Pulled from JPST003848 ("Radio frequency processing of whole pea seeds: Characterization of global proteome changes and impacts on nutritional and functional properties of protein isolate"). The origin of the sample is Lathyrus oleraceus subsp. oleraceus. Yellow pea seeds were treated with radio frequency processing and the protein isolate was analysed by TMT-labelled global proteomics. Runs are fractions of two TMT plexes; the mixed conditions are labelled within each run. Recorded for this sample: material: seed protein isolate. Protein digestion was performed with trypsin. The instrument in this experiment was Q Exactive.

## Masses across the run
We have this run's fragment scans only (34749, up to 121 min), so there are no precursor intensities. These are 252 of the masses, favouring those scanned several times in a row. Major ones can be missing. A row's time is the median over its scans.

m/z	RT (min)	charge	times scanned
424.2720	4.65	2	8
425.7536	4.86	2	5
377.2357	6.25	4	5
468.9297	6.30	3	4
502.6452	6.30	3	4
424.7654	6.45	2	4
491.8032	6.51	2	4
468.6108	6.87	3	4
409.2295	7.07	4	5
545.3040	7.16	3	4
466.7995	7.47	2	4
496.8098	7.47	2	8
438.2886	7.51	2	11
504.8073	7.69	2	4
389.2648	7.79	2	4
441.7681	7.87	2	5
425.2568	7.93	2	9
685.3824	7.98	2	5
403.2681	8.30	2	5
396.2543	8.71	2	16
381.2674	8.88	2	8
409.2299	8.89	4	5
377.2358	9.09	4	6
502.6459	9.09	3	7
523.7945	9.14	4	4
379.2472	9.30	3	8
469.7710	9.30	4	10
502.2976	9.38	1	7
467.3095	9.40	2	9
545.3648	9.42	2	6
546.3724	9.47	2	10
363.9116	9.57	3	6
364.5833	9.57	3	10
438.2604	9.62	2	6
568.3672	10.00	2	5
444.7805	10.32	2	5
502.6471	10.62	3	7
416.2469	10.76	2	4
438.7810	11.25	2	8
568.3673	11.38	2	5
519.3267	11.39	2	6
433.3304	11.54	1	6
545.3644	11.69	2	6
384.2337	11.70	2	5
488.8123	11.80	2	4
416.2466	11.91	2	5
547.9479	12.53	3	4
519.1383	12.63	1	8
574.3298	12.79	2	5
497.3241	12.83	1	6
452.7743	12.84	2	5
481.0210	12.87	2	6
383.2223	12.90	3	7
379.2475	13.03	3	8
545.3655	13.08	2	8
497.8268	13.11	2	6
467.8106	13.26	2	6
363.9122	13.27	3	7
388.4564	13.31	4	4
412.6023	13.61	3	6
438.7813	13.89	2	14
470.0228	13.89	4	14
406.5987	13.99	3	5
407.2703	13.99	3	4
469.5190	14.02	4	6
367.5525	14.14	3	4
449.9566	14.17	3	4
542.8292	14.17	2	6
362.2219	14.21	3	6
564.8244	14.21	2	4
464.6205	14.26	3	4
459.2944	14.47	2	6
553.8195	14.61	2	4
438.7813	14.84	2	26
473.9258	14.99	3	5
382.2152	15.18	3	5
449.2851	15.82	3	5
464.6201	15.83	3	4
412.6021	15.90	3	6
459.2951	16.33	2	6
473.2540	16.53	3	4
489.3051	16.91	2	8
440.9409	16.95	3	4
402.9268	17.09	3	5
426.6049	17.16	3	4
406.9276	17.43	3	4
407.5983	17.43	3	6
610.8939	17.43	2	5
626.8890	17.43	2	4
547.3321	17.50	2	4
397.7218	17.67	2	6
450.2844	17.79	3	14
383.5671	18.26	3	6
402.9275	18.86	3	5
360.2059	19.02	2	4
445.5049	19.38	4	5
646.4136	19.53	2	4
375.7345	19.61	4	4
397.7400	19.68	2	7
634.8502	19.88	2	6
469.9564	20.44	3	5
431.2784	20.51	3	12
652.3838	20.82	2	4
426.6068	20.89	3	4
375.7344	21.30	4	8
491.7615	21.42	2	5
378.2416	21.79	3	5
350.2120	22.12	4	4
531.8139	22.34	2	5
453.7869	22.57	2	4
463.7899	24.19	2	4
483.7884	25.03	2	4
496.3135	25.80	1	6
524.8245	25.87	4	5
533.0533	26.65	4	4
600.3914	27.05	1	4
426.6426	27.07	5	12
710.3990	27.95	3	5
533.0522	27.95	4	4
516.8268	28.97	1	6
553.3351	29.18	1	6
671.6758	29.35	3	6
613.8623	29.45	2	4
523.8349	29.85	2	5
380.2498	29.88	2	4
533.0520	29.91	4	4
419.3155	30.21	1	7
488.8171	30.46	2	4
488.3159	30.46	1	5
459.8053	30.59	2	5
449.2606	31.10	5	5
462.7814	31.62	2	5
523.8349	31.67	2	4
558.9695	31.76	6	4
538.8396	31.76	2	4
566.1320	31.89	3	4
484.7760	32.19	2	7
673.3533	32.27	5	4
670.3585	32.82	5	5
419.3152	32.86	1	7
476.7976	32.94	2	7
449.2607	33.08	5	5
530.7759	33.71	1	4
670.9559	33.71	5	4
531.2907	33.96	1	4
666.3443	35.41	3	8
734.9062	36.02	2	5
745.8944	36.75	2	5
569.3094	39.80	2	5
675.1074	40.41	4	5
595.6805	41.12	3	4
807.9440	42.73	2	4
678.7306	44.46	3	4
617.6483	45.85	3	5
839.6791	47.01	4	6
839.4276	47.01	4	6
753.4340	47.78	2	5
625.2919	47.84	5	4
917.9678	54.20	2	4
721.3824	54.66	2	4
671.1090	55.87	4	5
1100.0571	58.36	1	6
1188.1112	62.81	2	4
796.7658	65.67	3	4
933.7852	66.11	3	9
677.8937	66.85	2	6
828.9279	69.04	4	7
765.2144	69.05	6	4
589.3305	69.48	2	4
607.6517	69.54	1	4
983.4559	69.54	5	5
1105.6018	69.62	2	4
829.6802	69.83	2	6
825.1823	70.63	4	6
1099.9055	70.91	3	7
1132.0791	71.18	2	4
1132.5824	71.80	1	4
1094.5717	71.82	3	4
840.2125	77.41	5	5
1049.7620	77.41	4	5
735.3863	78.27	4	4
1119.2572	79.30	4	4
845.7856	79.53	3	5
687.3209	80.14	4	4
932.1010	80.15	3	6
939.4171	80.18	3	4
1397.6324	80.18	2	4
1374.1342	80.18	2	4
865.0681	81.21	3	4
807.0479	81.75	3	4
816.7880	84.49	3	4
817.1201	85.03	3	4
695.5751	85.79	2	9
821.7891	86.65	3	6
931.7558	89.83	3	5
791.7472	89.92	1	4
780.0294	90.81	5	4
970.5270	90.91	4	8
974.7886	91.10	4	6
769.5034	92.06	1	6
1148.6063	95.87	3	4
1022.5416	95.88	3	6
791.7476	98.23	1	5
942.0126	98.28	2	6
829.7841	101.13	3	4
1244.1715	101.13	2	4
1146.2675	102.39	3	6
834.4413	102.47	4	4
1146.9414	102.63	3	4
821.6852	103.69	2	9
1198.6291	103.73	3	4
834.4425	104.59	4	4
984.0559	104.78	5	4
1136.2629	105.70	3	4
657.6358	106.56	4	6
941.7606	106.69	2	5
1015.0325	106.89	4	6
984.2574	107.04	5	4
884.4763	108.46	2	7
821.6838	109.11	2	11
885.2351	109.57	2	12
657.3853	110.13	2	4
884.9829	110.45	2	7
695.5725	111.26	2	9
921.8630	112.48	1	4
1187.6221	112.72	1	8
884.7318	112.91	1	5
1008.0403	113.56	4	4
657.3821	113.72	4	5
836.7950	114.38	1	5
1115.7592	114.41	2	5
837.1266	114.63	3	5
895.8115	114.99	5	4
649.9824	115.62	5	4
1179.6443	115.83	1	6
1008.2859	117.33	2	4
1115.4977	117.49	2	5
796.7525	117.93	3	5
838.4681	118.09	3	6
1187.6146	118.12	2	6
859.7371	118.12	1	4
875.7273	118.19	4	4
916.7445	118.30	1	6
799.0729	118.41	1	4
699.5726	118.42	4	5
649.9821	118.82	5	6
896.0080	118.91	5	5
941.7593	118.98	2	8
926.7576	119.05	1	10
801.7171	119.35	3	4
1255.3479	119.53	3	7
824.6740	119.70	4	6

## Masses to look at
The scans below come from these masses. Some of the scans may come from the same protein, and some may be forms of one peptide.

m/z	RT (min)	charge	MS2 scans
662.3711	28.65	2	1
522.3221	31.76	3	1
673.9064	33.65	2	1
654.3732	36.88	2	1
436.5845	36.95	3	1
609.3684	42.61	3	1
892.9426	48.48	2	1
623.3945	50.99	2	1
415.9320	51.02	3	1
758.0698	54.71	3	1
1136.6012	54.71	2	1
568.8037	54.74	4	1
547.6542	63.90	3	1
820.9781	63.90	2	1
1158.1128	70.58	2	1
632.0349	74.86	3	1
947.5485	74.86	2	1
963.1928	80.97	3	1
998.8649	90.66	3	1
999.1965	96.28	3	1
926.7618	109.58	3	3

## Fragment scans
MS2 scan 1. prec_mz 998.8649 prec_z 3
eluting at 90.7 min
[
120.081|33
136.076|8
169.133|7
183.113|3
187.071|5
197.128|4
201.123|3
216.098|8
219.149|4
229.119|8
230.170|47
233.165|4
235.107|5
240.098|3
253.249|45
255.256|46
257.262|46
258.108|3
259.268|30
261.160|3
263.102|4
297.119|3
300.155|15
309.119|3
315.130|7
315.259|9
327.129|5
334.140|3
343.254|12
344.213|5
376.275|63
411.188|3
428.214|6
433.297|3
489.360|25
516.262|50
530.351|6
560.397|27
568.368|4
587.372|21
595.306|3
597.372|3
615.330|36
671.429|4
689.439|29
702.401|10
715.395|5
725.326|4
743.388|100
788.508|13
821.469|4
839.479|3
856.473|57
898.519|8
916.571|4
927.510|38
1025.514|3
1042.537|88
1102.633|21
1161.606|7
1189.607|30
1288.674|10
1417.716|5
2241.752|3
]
Annotation: y1 +K[TMT6plex] = 376.28, y2 +I = 489.36, y3 +A = 560.40, y4 +E = 689.44, y5 +V = 788.51, y6 +Q = 916.57, y8 +GE = 1102.63, b1 +[TMT6plex]-N = 344.21, b3 +GD = 516.26, b4 +V = 615.33, b5 +Q = 743.39, b6 +L = 856.47, b7 +A = 927.51, b8 +D = 1042.54, b9 +F = 1189.61, b10 +V = 1288.67, b11 +E = 1417.72, y4-H2O = 671.43, b8-NH3 = 1025.51, a5 = 715.40, a9 = 1161.61, AD internal = 187.07, VE-CO internal = 201.12, SQ internal = 216.10, VE internal = 229.12, FL-CO internal = 233.17, DF-CO internal = 235.11, EQ-H2O internal = 240.10, EQ internal = 258.11, FL internal = 261.16, DF internal = 263.10, GEQ-H2O internal = 297.12, LAD internal = 300.16, GEQ internal = 315.13, ADF internal = 334.14, QLAD internal = 428.21, F immonium = 120.08, cleaved tag = 230.17
Ranked matches:
1. [TMT6plex]-NGDVQLADFVESQFLGEQVEAIK[TMT6plex] - confident, 99%

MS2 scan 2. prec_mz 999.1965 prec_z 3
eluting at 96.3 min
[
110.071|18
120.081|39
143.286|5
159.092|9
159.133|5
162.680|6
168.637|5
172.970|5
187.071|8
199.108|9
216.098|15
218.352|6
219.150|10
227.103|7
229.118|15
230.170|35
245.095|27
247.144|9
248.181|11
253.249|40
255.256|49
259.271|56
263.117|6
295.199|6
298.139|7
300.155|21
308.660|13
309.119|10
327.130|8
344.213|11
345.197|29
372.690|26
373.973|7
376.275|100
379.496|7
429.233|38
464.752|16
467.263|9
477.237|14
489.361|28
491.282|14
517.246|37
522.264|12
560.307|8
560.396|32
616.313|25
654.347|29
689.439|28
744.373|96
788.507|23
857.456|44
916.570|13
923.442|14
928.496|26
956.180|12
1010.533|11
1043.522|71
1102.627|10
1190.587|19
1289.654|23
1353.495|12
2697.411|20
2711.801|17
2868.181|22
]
Compared with scan 1, the neutral mass is about 0.99 Da heavier. Shared peaks include scan 1's y1, y2, y3, y4, y5, y6 and y8. Moved by the same mass: that scan's b3 to 517.25, b4 to 616.31, b5 to 744.37, b6 to 857.46, b7 to 928.50.
Annotation: y1 +K[TMT6plex] = 376.28, y2 +I = 489.36, y3 +A = 560.40, y4 +E = 689.44, y5 +V = 788.51, y6 +Q = 916.57, y8 +GE = 1102.63, b1 +[TMT6plex]-N[Deamidated] = 345.20, b3 +GD = 517.25, b4 +V = 616.31, b5 +Q = 744.37, b6 +L = 857.46, b7 +A = 928.50, b8 +D = 1043.52, b9 +F = 1190.59, b10 +V = 1289.65, AD internal = 187.07, SQ internal = 216.10, FV-CO internal = 219.15, VE internal = 229.12, FV internal = 247.14, LAD internal = 300.16, F immonium = 120.08, cleaved tag = 230.17
Ranked matches:
1. [TMT6plex]-N[Deamidated]GDVQLADFVESQFLGEQVEAIK[TMT6plex] - fairly confident, 95%

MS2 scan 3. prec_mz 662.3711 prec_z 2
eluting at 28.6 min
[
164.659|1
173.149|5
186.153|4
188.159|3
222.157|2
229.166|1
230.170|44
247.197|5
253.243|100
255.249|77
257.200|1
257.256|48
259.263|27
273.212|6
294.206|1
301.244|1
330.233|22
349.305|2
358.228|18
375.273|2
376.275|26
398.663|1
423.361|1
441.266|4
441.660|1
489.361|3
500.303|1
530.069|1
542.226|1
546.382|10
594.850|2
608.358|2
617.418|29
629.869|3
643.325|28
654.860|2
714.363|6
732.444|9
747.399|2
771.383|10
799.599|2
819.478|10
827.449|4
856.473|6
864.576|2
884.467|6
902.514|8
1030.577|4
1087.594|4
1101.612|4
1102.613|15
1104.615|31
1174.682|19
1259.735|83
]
Annotation: y1 +K[TMT6plex] = 376.28, y2 +I = 489.36, y3 +G = 546.38, y4 +A = 617.42, y5 +D = 732.44, y6 +S = 819.48, b1 +[TMT6plex]-Q = 358.23, y7-CH4SO = 902.51, b2-CH4SO = 441.27, b4-CH4SO = 643.33, b5-CH4SO = 714.36, b6-CH4SO = 771.38, b7-CH4SO = 884.47, a1 = 330.23, cleaved tag = 230.17
Ranked matches:
1. [TMT6plex]-QM[Oxidation]SDAGIK[TMT6plex] - confident, 99%

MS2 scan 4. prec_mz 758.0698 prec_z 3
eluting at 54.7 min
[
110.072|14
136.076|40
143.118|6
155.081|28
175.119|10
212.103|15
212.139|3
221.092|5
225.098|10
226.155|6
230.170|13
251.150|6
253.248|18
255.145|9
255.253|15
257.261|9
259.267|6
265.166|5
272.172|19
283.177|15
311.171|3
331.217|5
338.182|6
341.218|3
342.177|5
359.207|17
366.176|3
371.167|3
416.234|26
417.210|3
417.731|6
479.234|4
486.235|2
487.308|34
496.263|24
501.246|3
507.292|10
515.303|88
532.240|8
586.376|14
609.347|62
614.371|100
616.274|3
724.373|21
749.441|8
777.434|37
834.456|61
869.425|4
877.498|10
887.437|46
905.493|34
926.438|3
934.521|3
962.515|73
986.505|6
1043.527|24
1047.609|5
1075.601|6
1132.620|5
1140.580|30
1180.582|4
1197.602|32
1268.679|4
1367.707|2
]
Annotation: y1 +R = 175.12, y2 +P = 272.17, y4 +HS = 496.26, y5 +I = 609.35, y6 +D = 724.37, y7 +Y = 887.44, y8 +V = 986.51, y9 +G = 1043.53, y10 +P = 1140.58, y11 +G = 1197.60, y13 +GI = 1367.71, b2 +[TMT6plex]-EG = 416.23, b3 +V = 515.30, b4 +V = 614.37, b5 +Y = 777.43, b6 +G = 834.46, b7 +A = 905.49, b8 +G = 962.52, b9 +I = 1075.60, b10 +G = 1132.62, y2-NH3 = 255.15, y3-NH3 = 342.18, y4-NH3 = 479.23, y7-H2O = 869.43, y11-NH3 = 1180.58, b12-H2O = 1268.68, a1 = 331.22, a3 = 487.31, a4 = 586.38, a5 = 749.44, a7 = 877.50, a8 = 934.52, a9 = 1047.61, GP internal = 155.08, GPG internal = 212.10, YG internal = 221.09, HS internal = 225.10, IH internal = 251.15, GPGV internal = 311.17, IHS internal = 338.18, DIH internal = 366.18, PGVY internal = 417.21, PGVYD internal = 532.24, H immonium = 110.07, Y immonium = 136.08, cleaved tag = 230.17
Ranked matches:
1. [TMT6plex]-EGVVYGAGIGPGVYDIHSPR - confident, 99%

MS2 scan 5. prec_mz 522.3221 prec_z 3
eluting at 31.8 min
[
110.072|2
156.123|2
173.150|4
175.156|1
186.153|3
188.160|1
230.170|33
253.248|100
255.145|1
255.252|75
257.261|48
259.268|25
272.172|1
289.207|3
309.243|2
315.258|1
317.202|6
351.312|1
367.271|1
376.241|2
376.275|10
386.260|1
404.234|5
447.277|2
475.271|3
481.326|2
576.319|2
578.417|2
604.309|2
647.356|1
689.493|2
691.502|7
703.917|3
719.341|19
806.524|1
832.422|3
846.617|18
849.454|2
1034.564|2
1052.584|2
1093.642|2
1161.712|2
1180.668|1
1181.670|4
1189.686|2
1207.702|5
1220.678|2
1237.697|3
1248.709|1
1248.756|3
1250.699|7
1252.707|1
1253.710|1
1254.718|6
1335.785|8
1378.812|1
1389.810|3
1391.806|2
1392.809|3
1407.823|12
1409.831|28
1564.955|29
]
Annotation: y1 +K[TMT6plex] = 376.28, y2^2+ +K[TMT6plex] = 367.27, y3 +L = 846.62, y4^2+ +D = 481.33, y7 +SAE = 1248.76, b1 +[TMT6plex]-S = 317.20, b2 +S = 404.23, b3 +A = 475.27, b4 +E = 604.31, b5 +D = 719.34, b6 +L = 832.42, b7 +K[TMT6plex] = 1189.69, a1 = 289.21, a2 = 376.24, a3 = 447.28, a4 = 576.32, p = 1564.96, cleaved tag = 230.17
Ranked matches:
1. [TMT6plex]-SSAEDLK[TMT6plex]K[TMT6plex] - confident, 99%

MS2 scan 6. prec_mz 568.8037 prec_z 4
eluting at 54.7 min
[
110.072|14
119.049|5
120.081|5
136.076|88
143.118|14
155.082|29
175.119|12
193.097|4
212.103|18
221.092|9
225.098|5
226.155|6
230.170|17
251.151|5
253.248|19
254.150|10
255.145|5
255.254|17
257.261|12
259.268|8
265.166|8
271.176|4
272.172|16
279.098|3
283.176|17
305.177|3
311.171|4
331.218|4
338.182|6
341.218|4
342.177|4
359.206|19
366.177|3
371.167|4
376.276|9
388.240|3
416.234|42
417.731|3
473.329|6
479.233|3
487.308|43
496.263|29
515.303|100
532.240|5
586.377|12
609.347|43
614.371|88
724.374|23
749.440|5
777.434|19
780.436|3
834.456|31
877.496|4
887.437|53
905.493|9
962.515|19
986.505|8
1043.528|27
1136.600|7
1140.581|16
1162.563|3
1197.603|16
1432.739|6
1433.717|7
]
Same neutral mass as scan 4, at another charge and at about the same time. Shared peaks include scan 4's y4, y5, y6, y7, y8, y9, y10 and y11.
Annotation: y1 +R = 175.12, y2 +P = 272.17, y4 +HS = 496.26, y5 +I = 609.35, y5^2+ = 305.18, y6 +D = 724.37, y7 +Y = 887.44, y8 +V = 986.51, y9 +G = 1043.53, y10 +P = 1140.58, y11 +G = 1197.60, b2 +[TMT6plex]-EG = 416.23, b3 +V = 515.30, b4 +V = 614.37, b5 +Y = 777.43, b6 +G = 834.46, b7 +A = 905.49, b8 +G = 962.52, y2-NH3 = 255.15, y3-NH3 = 342.18, y4-NH3 = 479.23, a1 = 331.22, a2 = 388.24, a3 = 487.31, a4 = 586.38, a5 = 749.44, a7 = 877.50, p^2+ = 1136.60, GP internal = 155.08, YG-CO internal = 193.10, GPG internal = 212.10, YG internal = 221.09, HS internal = 225.10, IH internal = 251.15, PGV internal = 254.15, YD internal = 279.10, GPGV internal = 311.17, IHS internal = 338.18, DIH internal = 366.18, PGVYD internal = 532.24, H immonium = 110.07, Y immonium = 136.08, cleaved tag = 230.17
Ranked matches:
1. [TMT6plex]-EGVVYGAGIGPGVYDIHSPR - confident, 99%

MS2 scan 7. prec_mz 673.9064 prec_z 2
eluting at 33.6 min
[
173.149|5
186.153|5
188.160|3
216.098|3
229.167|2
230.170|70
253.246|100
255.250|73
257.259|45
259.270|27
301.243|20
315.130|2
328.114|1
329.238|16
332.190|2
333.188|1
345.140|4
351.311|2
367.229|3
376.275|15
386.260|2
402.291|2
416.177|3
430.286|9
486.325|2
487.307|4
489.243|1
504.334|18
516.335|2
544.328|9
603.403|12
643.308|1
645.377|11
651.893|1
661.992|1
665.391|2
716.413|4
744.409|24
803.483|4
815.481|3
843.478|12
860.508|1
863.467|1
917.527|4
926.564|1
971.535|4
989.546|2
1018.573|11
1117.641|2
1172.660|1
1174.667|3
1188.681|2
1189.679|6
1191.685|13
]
Annotation: y1 +K[TMT6plex] = 376.28, y2 +Q = 504.33, y3 +V = 603.40, y5 +EA = 803.48, y6 +N = 917.53, y7 +T = 1018.57, b1 +[TMT6plex]-V = 329.24, b2 +T = 430.29, b3 +N = 544.33, b5 +EA = 744.41, b6 +V = 843.48, b7 +Q = 971.54, y2-H2O = 486.33, y2-NH3 = 487.31, a1 = 301.24, a2 = 402.29, a3 = 516.34, a5 = 716.41, a6 = 815.48, p-NH3^2+ = 665.39, NEA internal = 315.13, TNE internal = 345.14, TNEA internal = 416.18, cleaved tag = 230.17
Ranked matches:
1. [TMT6plex]-VTNEAVQK[TMT6plex] - confident, 99%

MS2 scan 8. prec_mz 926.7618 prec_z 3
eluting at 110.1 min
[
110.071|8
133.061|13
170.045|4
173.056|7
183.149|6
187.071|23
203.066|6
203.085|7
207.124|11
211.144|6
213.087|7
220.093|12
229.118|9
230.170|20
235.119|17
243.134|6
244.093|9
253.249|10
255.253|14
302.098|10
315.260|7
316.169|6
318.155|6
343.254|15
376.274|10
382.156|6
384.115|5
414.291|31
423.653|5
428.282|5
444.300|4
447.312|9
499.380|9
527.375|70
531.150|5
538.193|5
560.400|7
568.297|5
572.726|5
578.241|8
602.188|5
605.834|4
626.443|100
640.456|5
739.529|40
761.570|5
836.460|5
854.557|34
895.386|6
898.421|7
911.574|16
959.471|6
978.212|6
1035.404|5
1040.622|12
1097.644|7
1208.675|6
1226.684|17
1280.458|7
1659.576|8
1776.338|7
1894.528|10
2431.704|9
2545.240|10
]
Annotation: no ion series assigned
Ranked matches: no peptide assigned

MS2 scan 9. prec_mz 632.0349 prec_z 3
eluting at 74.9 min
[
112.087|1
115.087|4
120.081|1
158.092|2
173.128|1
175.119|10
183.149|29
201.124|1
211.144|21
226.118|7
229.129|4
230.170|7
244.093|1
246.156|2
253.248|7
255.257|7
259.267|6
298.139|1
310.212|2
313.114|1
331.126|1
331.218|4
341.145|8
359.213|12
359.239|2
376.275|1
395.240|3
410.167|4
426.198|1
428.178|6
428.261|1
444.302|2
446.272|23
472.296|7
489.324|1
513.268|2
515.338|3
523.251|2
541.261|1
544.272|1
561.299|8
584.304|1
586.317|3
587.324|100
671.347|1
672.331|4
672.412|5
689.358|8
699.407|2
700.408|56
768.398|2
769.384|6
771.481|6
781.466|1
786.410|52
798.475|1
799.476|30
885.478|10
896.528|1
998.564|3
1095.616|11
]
Annotation: y1 +R = 175.12, y2 +A = 246.16, y3 +I = 359.24, y4 +S = 446.27, y5 +D = 561.30, y6 +Q = 689.36, y7 +P = 786.41, y8 +V = 885.48, y9 +I = 998.56, y10 +P = 1095.62, b1 +[TMT6plex]-E = 359.21, b2 +L = 472.30, b3 +D = 587.32, b4 +L = 700.41, b5 +V = 799.48, b6 +P = 896.53, y1-NH3 = 158.09, y2-NH3 = 229.13, y4-H2O = 428.26, y5-NH3 = 544.27, y6-H2O = 671.35, y6-NH3 = 672.33, y7-H2O = 768.40, y7-NH3 = 769.38, b5-H2O = 781.47, a1 = 331.22, a2 = 444.30, a4 = 672.41, a5 = 771.48, SI-CO internal = 173.13, PI-CO internal = 183.15, SI internal = 201.12, PI internal = 211.14, PQ internal = 226.12, QD internal = 244.09, LVP internal = 310.21, QDS-H2O internal = 313.11, QDS internal = 331.13, PQD internal = 341.15, PQDS internal = 428.18, PQDSI internal = 541.26, R-NH3 immonium = 112.09, cleaved tag = 230.17
Ranked matches:
1. [TMT6plex]-ELDLVPIVPQDSIAR - confident, 99%

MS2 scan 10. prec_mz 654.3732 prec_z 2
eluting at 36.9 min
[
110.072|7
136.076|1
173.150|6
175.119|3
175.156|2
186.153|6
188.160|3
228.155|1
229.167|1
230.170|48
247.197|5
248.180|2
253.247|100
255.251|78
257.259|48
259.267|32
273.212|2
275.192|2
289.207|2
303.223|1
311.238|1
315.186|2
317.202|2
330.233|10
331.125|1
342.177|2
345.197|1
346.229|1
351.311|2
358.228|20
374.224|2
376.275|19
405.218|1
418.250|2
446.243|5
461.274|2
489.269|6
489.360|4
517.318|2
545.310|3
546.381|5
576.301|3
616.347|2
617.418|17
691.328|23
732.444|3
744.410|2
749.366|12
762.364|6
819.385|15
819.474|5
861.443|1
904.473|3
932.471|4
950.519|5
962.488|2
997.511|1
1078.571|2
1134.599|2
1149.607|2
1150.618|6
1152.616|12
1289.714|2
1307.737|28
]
Relative to scan 3, the neutral mass is about 16.00 Da lighter. The peaks in common include scan 3's b1, y1, y2, y3, y4, y5 and y6.
Annotation: y1 +K[TMT6plex] = 376.28, y2 +I = 489.36, y3 +G = 546.38, y4 +A = 617.42, y5 +D = 732.44, y6 +S = 819.47, y7 +M = 950.52, b1 +[TMT6plex]-Q = 358.23, b2 +M = 489.27, b3 +S = 576.30, b4 +D = 691.33, b5 +A = 762.36, b6 +G = 819.39, b7 +I = 932.47, a1 = 330.23, a2 = 461.27, a7 = 904.47, p = 1307.74, SDAG internal = 331.13, cleaved tag = 230.17
Ranked matches:
1. [TMT6plex]-QMSDAGIK[TMT6plex] - confident, 99%

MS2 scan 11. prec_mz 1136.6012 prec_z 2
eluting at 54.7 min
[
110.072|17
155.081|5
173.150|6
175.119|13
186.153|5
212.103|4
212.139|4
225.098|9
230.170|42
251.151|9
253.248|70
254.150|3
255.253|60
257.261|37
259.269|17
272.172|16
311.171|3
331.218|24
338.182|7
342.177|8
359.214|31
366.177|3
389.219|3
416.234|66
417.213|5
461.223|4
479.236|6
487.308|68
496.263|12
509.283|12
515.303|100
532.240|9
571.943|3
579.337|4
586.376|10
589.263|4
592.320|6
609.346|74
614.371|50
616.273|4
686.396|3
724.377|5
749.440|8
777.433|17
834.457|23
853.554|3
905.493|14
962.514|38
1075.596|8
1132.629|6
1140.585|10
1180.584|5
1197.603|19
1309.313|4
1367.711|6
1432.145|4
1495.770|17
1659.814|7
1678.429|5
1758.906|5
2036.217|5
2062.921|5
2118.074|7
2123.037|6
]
The same neutral mass as scan 4, in a different charge state and at about the same time. Recurring here: that scan's y1, y2, y4, y5, y6, y10, y11 and y13.
Annotation: y1 +R = 175.12, y2 +P = 272.17, y4 +HS = 496.26, y5 +I = 609.35, y6 +D = 724.38, y10 = 1140.59, y11 +G = 1197.60, y13 +GI = 1367.71, y15 +GA = 1495.77, b1 +[TMT6plex]-E = 359.21, b2 +G = 416.23, b3 +V = 515.30, b4 +V = 614.37, b5 +Y = 777.43, b6 +G = 834.46, b7 +A = 905.49, b8 +G = 962.51, b9 +I = 1075.60, b10 +G = 1132.63, y3-NH3 = 342.18, y4-NH3 = 479.24, y5-NH3 = 592.32, y11-NH3 = 1180.58, a1 = 331.22, a3 = 487.31, a4 = 586.38, a5 = 749.44, GP internal = 155.08, GPG internal = 212.10, HS internal = 225.10, IH internal = 251.15, PGV internal = 254.15, GPGV internal = 311.17, IHS internal = 338.18, DIH internal = 366.18, PGVY internal = 417.21, PGVYD internal = 532.24, H immonium = 110.07, cleaved tag = 230.17
Ranked matches:
1. [TMT6plex]-EGVVYGAGIGPGVYDIHSPR - confident, 99%

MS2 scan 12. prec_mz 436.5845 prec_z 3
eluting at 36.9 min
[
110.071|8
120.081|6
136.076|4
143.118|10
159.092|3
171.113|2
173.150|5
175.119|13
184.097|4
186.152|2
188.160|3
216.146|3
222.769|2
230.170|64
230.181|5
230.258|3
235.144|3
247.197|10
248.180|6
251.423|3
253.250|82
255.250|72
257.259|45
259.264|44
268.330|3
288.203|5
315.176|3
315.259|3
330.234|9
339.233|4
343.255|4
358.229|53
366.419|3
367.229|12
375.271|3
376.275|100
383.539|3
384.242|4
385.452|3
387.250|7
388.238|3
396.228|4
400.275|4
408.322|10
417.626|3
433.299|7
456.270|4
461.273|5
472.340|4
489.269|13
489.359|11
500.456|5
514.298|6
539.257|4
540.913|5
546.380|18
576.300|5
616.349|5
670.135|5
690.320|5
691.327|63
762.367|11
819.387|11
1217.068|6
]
The same neutral mass as scan 10, at another charge and at about the same time. Recurring here: scan 10's b2, b3, b4, b5, b6, y1, y2 and y3.
Annotation: y1 +K[TMT6plex] = 376.28, y2 +I = 489.36, y3 +G = 546.38, b1 +[TMT6plex]-Q = 358.23, b2 +M = 489.27, b3 +S = 576.30, b4 +D = 691.33, b5 +A = 762.37, b6 +G = 819.39, a1 = 330.23, a2 = 461.27, cleaved tag = 230.17
Ranked matches:
1. [TMT6plex]-QMSDAGIK[TMT6plex] - confident, 99%

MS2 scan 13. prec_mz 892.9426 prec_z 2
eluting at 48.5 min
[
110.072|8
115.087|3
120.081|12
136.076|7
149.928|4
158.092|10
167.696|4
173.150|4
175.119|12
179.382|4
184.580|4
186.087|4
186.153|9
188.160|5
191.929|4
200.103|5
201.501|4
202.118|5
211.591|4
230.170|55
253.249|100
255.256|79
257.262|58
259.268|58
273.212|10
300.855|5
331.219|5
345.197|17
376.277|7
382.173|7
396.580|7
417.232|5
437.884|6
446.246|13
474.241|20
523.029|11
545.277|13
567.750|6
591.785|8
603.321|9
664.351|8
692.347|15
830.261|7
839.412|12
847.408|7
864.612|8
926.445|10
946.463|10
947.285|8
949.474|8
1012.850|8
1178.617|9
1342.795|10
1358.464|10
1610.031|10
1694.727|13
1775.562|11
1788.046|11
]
Annotation: y1 +R = 175.12, y6 = 603.32, y10 = 946.46, b1 +[TMT6plex]-D = 345.20, b2 +E = 474.24, b3 +A = 545.28, b4 +F = 692.35, b5 +F = 839.41, b6 +S = 926.45, y1-NH3 = 158.09, a2 = 446.25, a4 = 664.35, F immonium = 120.08, cleaved tag = 230.17
Ranked matches:
1. [TMT6plex]-DEAFFSANAAAQASR - confident, 99%

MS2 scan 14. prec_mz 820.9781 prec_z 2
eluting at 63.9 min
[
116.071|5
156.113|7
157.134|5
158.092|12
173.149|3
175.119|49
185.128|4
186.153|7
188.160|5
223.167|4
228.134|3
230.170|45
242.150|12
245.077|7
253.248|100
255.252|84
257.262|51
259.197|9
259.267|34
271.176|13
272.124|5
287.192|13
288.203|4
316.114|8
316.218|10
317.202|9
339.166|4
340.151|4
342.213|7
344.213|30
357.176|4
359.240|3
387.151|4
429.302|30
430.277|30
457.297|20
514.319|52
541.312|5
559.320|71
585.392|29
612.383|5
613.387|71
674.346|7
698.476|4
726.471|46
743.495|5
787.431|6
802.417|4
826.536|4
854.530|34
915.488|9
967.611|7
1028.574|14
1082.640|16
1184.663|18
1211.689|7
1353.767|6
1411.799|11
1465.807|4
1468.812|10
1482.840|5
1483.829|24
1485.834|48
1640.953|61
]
Annotation: y1 +R = 175.12, y2 +L = 288.20, y3 +A = 359.24, y4 +A = 430.28, y5 +E = 559.32, y6 +D = 674.35, y7 +I = 787.43, y8 +Q = 915.49, y9 +I = 1028.57, y11 +GV = 1184.66, b1 +[TMT6plex]-G = 287.19, b2 +G = 344.21, b3 +I = 457.30, b4 +G = 514.32, b5 +V = 613.39, b6 +I = 726.47, b7 +Q = 854.53, b8 +I = 967.61, b9 +D = 1082.64, b10 +E = 1211.69, b12 +AA = 1353.77, y1-NH3 = 158.09, y2-NH3 = 271.18, y3-NH3 = 342.21, y5-H2O = 541.31, a1 = 259.20, a2 = 316.22, a3 = 429.30, a5 = 585.39, a6 = 698.48, a7 = 826.54, p = 1640.95, AL-CO internal = 157.13, AL internal = 185.13, GIG internal = 228.13, IQ internal = 242.15, DE internal = 245.08, EAA internal = 272.12, DEA internal = 316.11, QID internal = 357.18, DEAA internal = 387.15, cleaved tag = 230.17
Ranked matches:
1. [TMT6plex]-GGIGVIQIDEAALR - confident, 99%

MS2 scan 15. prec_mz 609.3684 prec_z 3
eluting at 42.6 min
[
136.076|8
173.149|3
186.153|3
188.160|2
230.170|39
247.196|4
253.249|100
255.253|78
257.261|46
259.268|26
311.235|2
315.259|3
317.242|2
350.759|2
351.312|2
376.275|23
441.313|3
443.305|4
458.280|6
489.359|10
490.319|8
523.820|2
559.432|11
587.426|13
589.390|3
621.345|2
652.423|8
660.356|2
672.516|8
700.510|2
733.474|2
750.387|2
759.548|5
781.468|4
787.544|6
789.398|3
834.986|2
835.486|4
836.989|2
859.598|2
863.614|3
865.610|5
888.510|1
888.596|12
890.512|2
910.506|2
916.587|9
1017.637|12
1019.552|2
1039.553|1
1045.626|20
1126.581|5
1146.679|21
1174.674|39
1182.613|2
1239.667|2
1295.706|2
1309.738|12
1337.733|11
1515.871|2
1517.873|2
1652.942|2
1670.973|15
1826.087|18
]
Annotation: y1 +K[TMT6plex] = 376.28, y2 +I = 489.36, y3 +Y = 652.42, y4 +E = 781.47, y5 +E = 910.51, y6 +E = 1039.55, y7 +S = 1126.58, y8 +I = 1239.67, b1 +[TMT6plex]-K[TMT6plex] = 587.43, b2 +I = 700.51, b2^2+ = 350.76, b3 +S = 787.54, b4 +E = 916.59, b5 +E = 1045.63, b6 +E = 1174.67, b7 +Y = 1337.73, a1 = 559.43, a2 = 672.52, a3 = 759.55, a4 = 888.60, a5 = 1017.64, a6 = 1146.68, a7 = 1309.74, p = 1826.09, Y immonium = 136.08, cleaved tag = 230.17
Ranked matches:
1. [TMT6plex]-K[TMT6plex]ISEEEYIK[TMT6plex] - confident, 99%

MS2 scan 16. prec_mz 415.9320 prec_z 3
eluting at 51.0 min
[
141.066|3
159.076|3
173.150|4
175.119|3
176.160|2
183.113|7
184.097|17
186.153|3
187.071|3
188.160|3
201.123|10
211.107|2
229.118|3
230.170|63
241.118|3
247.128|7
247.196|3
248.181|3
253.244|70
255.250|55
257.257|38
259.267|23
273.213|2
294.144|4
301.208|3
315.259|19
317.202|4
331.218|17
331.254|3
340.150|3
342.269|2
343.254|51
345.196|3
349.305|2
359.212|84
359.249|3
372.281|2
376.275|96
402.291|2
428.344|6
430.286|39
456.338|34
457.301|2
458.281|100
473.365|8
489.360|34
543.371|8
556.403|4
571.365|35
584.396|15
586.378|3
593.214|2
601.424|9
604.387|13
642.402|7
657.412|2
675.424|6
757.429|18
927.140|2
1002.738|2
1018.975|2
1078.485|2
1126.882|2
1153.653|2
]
Annotation: y1 +K[TMT6plex] = 376.28, y2 +L = 489.36, y3 +D = 604.39, y4 +A = 675.42, b1 +[TMT6plex]-E = 359.21, b2 +V = 458.28, b3 +I = 571.37, b4 +A = 642.40, b5 +D = 757.43, y1-NH3 = 359.25, y3-H2O = 586.38, y4-H2O = 657.41, a1 = 331.22, a2 = 430.29, a3 = 543.37, AD-CO internal = 159.08, AD internal = 187.07, DL-CO internal = 201.12, DL internal = 229.12, cleaved tag = 230.17
Ranked matches:
1. [TMT6plex]-EVIADLK[TMT6plex] - confident, 99%

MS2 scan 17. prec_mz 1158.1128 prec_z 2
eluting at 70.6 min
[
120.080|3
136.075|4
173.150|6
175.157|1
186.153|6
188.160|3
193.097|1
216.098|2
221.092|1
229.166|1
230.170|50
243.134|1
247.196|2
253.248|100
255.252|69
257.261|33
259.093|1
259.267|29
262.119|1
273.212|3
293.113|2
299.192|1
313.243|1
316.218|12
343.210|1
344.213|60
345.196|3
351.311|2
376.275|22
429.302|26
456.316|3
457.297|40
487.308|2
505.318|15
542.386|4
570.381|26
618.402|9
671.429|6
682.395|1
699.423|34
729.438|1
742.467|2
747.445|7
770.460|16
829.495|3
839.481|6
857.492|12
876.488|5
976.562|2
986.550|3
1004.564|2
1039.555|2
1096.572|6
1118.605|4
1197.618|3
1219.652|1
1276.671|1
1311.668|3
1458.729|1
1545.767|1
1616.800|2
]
Annotation: y1 +K[TMT6plex] = 376.28, y2 +E = 505.32, y3 +I = 618.40, y4 +E = 747.45, y5 +E = 876.49, y6 +Y = 1039.56, y7 +G = 1096.57, y8 +T = 1197.62, y9 +N = 1311.67, y10 +F = 1458.73, y11 +S = 1545.77, y12 +A = 1616.80, b1 +[TMT6plex]-N = 344.21, b2 +I = 457.30, b3 +L = 570.38, b4 +E = 699.42, b5 +A = 770.46, b6 +S = 857.49, b7 +F = 1004.56, b8 +N = 1118.61, b9 +T = 1219.65, b10 +G = 1276.67, y2-H2O = 487.31, y4-H2O = 729.44, b4-NH3 = 682.40, b6-H2O = 839.48, b7-H2O = 986.55, a1 = 316.22, a2 = 429.30, a3 = 542.39, a4 = 671.43, a5 = 742.47, a6 = 829.50, a7 = 976.56, GY-CO internal = 193.10, NT internal = 216.10, GY internal = 221.09, LE internal = 243.13, EE internal = 259.09, FN internal = 262.12, YE internal = 293.11, F immonium = 120.08, Y immonium = 136.08, cleaved tag = 230.17
Ranked matches:
1. [TMT6plex]-NILEASFNTGYEEIEK[TMT6plex] - leaning, 75%
2. something unlisted - doubtful, 25%

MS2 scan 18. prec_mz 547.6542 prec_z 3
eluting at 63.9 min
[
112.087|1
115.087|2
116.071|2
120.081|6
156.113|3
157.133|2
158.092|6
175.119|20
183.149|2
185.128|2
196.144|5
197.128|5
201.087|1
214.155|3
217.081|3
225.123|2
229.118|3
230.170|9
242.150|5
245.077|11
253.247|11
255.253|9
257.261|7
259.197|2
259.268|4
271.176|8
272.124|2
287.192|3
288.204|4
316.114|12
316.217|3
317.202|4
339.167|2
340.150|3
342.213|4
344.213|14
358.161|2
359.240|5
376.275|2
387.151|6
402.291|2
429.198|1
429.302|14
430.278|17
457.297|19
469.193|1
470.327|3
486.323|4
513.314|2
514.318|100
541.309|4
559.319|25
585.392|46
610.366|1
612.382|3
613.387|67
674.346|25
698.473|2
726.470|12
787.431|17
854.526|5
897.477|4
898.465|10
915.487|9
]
The same neutral mass as scan 14, at another charge and at about the same time. Recurring here: that scan's y1, y2, y3, y4, y5, y6, y7 and y8.
Annotation: y1 +R = 175.12, y2 +L = 288.20, y3 +A = 359.24, y4 +A = 430.28, y5 +E = 559.32, y6 +D = 674.35, y7 +I = 787.43, y8 +Q = 915.49, b1 +[TMT6plex]-G = 287.19, b2 +G = 344.21, b3 +I = 457.30, b4 +G = 514.32, b5 +V = 613.39, b6 +I = 726.47, b7 +Q = 854.53, y1-NH3 = 158.09, y2-NH3 = 271.18, y3-NH3 = 342.21, y5-H2O = 541.31, y8-H2O = 897.48, y8-NH3 = 898.47, a1 = 259.20, a2 = 316.22, a3 = 429.30, a4 = 486.32, a5 = 585.39, a6 = 698.47, AL-CO internal = 157.13, AL internal = 185.13, EA internal = 201.09, IQ-CO internal = 214.16, DE-CO internal = 217.08, ID internal = 229.12, IQ internal = 242.15, DE internal = 245.08, EAA internal = 272.12, DEA internal = 316.11, IDE-H2O internal = 340.15, IDE internal = 358.16, DEAA internal = 387.15, IDEA internal = 429.20, R-NH3 immonium = 112.09, cleaved tag = 230.17
Ranked matches:
1. [TMT6plex]-GGIGVIQIDEAALR - confident, 99%

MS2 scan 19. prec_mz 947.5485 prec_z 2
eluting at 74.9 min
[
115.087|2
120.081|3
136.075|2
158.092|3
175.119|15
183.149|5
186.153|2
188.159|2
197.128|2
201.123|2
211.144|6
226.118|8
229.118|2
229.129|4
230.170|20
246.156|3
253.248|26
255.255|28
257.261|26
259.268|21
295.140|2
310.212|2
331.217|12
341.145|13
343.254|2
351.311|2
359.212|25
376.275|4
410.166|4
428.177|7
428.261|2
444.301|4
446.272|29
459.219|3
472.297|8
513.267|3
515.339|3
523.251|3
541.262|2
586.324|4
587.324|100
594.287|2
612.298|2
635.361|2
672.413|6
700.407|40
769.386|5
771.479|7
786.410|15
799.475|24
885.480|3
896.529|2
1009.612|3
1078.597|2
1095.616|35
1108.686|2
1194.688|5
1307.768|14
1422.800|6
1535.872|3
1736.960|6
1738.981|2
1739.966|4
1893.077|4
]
Same neutral mass as scan 9, at another charge and at about the same time. Recurring here: scan 9's b5, b6, y1, y2, y4, y7, y8 and y10.
Annotation: y1 +R = 175.12, y2 +A = 246.16, y4 +SI = 446.27, y7 +PQD = 786.41, y8 +V = 885.48, y10 +PI = 1095.62, y11 +V = 1194.69, y12 +L = 1307.77, y13 +D = 1422.80, b1 +[TMT6plex]-E = 359.21, b2 +L = 472.30, b3 +D = 587.32, b4 +L = 700.41, b5 +V = 799.48, b6 +P = 896.53, b7 +I = 1009.61, b8 +V = 1108.69, y1-NH3 = 158.09, y2-NH3 = 229.13, y4-H2O = 428.26, y7-NH3 = 769.39, y10-NH3 = 1078.60, a1 = 331.22, a2 = 444.30, a4 = 672.41, a5 = 771.48, PI-CO internal = 183.15, VP internal = 197.13, SI internal = 201.12, PI internal = 211.14, PQ internal = 226.12, LD internal = 229.12, LVP internal = 310.21, PQD internal = 341.15, PQDS internal = 428.18, PQDSI internal = 541.26, PQDSIA internal = 612.30, cleaved tag = 230.17
Ranked matches:
1. [TMT6plex]-ELDLVPIVPQDSIAR - confident, 99%

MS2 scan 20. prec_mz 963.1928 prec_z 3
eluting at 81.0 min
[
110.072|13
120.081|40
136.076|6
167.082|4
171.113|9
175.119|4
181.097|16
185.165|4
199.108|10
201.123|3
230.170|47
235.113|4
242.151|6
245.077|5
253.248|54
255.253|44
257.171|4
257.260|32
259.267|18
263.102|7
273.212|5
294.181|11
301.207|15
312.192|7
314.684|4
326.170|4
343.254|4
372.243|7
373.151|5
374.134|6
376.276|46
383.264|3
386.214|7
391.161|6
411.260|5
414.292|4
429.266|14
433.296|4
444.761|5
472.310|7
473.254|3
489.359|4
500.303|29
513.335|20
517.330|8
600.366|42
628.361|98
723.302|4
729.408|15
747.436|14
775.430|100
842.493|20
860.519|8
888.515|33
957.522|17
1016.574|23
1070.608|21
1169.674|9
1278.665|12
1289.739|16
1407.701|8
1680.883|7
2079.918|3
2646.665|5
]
Annotation: y1 +K[TMT6plex] = 376.28, y2 +H = 513.34, y2^2+ = 257.17, y3 +S = 600.37, y4 +E = 729.41, y5 +L = 842.49, y6 +D = 957.52, y7 +L = 1070.61, y8 +V = 1169.67, b1 +[TMT6plex]-A = 301.21, b2 +A = 372.24, b3 +G = 429.27, b4 +A = 500.30, b5 +Q = 628.36, b6 +F = 775.43, b7 +I = 888.52, b8 +Q = 1016.57, b10 +FD = 1278.67, b11 +E = 1407.70, a1 = 273.21, a4 = 472.31, a6 = 747.44, a7 = 860.52, PT-CO internal = 171.11, PT-H2O internal = 181.10, PT internal = 199.11, IQ internal = 242.15, DE internal = 245.08, FD internal = 263.10, PTL-H2O internal = 294.18, PTL internal = 312.19, QFD internal = 391.16, PTLV internal = 411.26, H immonium = 110.07, F immonium = 120.08, cleaved tag = 230.17
Ranked matches:
1. [TMT6plex]-AAGAQFIQFDEPTLVLDLESHK[TMT6plex] - confident, 99%

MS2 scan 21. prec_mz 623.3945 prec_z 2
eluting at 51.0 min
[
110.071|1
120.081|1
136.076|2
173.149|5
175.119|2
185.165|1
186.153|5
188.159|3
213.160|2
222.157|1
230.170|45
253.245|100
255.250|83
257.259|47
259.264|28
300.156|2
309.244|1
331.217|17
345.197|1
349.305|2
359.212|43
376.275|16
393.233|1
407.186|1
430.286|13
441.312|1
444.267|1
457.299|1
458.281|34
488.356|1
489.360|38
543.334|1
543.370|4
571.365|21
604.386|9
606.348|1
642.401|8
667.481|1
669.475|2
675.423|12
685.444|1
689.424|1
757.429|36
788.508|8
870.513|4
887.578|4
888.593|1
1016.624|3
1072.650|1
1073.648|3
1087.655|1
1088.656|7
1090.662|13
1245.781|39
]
The same neutral mass as scan 16, at another charge and at about the same time. The peaks in common include scan 16's b2, b3, b4, b5, y1, y2, y3 and y4.
Annotation: y1 +K[TMT6plex] = 376.28, y2 +L = 489.36, y3 +D = 604.39, y4 +A = 675.42, y5 +I = 788.51, y6 +V = 887.58, b1 +[TMT6plex]-E = 359.21, b2 +V = 458.28, b3 +I = 571.37, b4 +A = 642.40, b5 +D = 757.43, b6 +L = 870.51, a1 = 331.22, a2 = 430.29, a3 = 543.37, p = 1245.78, IAD internal = 300.16, cleaved tag = 230.17
Ranked matches:
1. [TMT6plex]-EVIADLK[TMT6plex] - confident, 99%

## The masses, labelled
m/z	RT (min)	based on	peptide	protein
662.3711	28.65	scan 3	[TMT6plex]-QM[Oxidation]SDAGIK[TMT6plex]	5-methyltetrahydropteroyltriglutamate--homocysteine S-methyltransferase (A0A068LJH6)
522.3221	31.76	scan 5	[TMT6plex]-SSAEDLK[TMT6plex]K[TMT6plex]	5-methyltetrahydropteroyltriglutamate--homocysteine S-methyltransferase (A0A068LJH6)
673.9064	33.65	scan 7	[TMT6plex]-VTNEAVQK[TMT6plex]	5-methyltetrahydropteroyltriglutamate--homocysteine S-methyltransferase (A0A068LJH6)
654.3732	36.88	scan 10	[TMT6plex]-QMSDAGIK[TMT6plex]	5-methyltetrahydropteroyltriglutamate--homocysteine S-methyltransferase (A0A068LJH6)
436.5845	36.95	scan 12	[TMT6plex]-QMSDAGIK[TMT6plex]	5-methyltetrahydropteroyltriglutamate--homocysteine S-methyltransferase (A0A068LJH6)
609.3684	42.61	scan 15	[TMT6plex]-K[TMT6plex]ISEEEYIK[TMT6plex]	5-methyltetrahydropteroyltriglutamate--homocysteine S-methyltransferase (A0A068LJH6)
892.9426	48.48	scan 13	[TMT6plex]-DEAFFSANAAAQASR	5-methyltetrahydropteroyltriglutamate--homocysteine S-methyltransferase (A0A068LJH6)
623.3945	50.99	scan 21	[TMT6plex]-EVIADLK[TMT6plex]	5-methyltetrahydropteroyltriglutamate--homocysteine S-methyltransferase (A0A068LJH6)
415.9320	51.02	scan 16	[TMT6plex]-EVIADLK[TMT6plex]	5-methyltetrahydropteroyltriglutamate--homocysteine S-methyltransferase (A0A068LJH6)
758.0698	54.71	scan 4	[TMT6plex]-EGVVYGAGIGPGVYDIHSPR	5-methyltetrahydropteroyltriglutamate--homocysteine S-methyltransferase (A0A068LJH6)
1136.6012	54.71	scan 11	[TMT6plex]-EGVVYGAGIGPGVYDIHSPR	5-methyltetrahydropteroyltriglutamate--homocysteine S-methyltransferase (A0A068LJH6)
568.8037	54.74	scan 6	[TMT6plex]-EGVVYGAGIGPGVYDIHSPR	5-methyltetrahydropteroyltriglutamate--homocysteine S-methyltransferase (A0A068LJH6)
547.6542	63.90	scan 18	[TMT6plex]-GGIGVIQIDEAALR	5-methyltetrahydropteroyltriglutamate--homocysteine S-methyltransferase (A0A068LJH6)
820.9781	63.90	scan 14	[TMT6plex]-GGIGVIQIDEAALR	5-methyltetrahydropteroyltriglutamate--homocysteine S-methyltransferase (A0A068LJH6)
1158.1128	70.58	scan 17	[TMT6plex]-NILEASFNTGYEEIEK[TMT6plex] (uncertain)	-
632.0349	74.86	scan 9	[TMT6plex]-ELDLVPIVPQDSIAR	Ferritin (A0A9D4YB96)
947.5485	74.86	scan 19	[TMT6plex]-ELDLVPIVPQDSIAR	Ferritin (A0A9D4YB96)
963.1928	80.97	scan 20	[TMT6plex]-AAGAQFIQFDEPTLVLDLESHK[TMT6plex]	5-methyltetrahydropteroyltriglutamate--homocysteine S-methyltransferase (A0A068LJH6)
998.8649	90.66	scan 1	[TMT6plex]-NGDVQLADFVESQFLGEQVEAIK[TMT6plex]	Ferritin (A0A9D4YB96)
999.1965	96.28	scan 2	[TMT6plex]-N[Deamidated]GDVQLADFVESQFLGEQVEAIK[TMT6plex]	Ferritin (A0A9D4YB96)
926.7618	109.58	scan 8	unlabelled	-

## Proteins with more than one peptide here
- Scans 1, 2, 9 and 19: 2 peptides of Ferritin (KIW84_021040, A0A9D4YB96). These scans cover residues 101-115 and 234-256 of its 289 residues.
- Scans 3, 4, 5, 6, 7, 10, 11, 12, 13, 14, 15, 16, 18, 20 and 21: 9 peptides of 5-methyltetrahydropteroyltriglutamate--homocysteine S-methyltransferase (KIW84_032937, A0A068LJH6). These scans cover residues 29-36, 48-55, 190-218, 373-387, 393-400, 457-465, 597-610 and 685-704 of its 763 residues.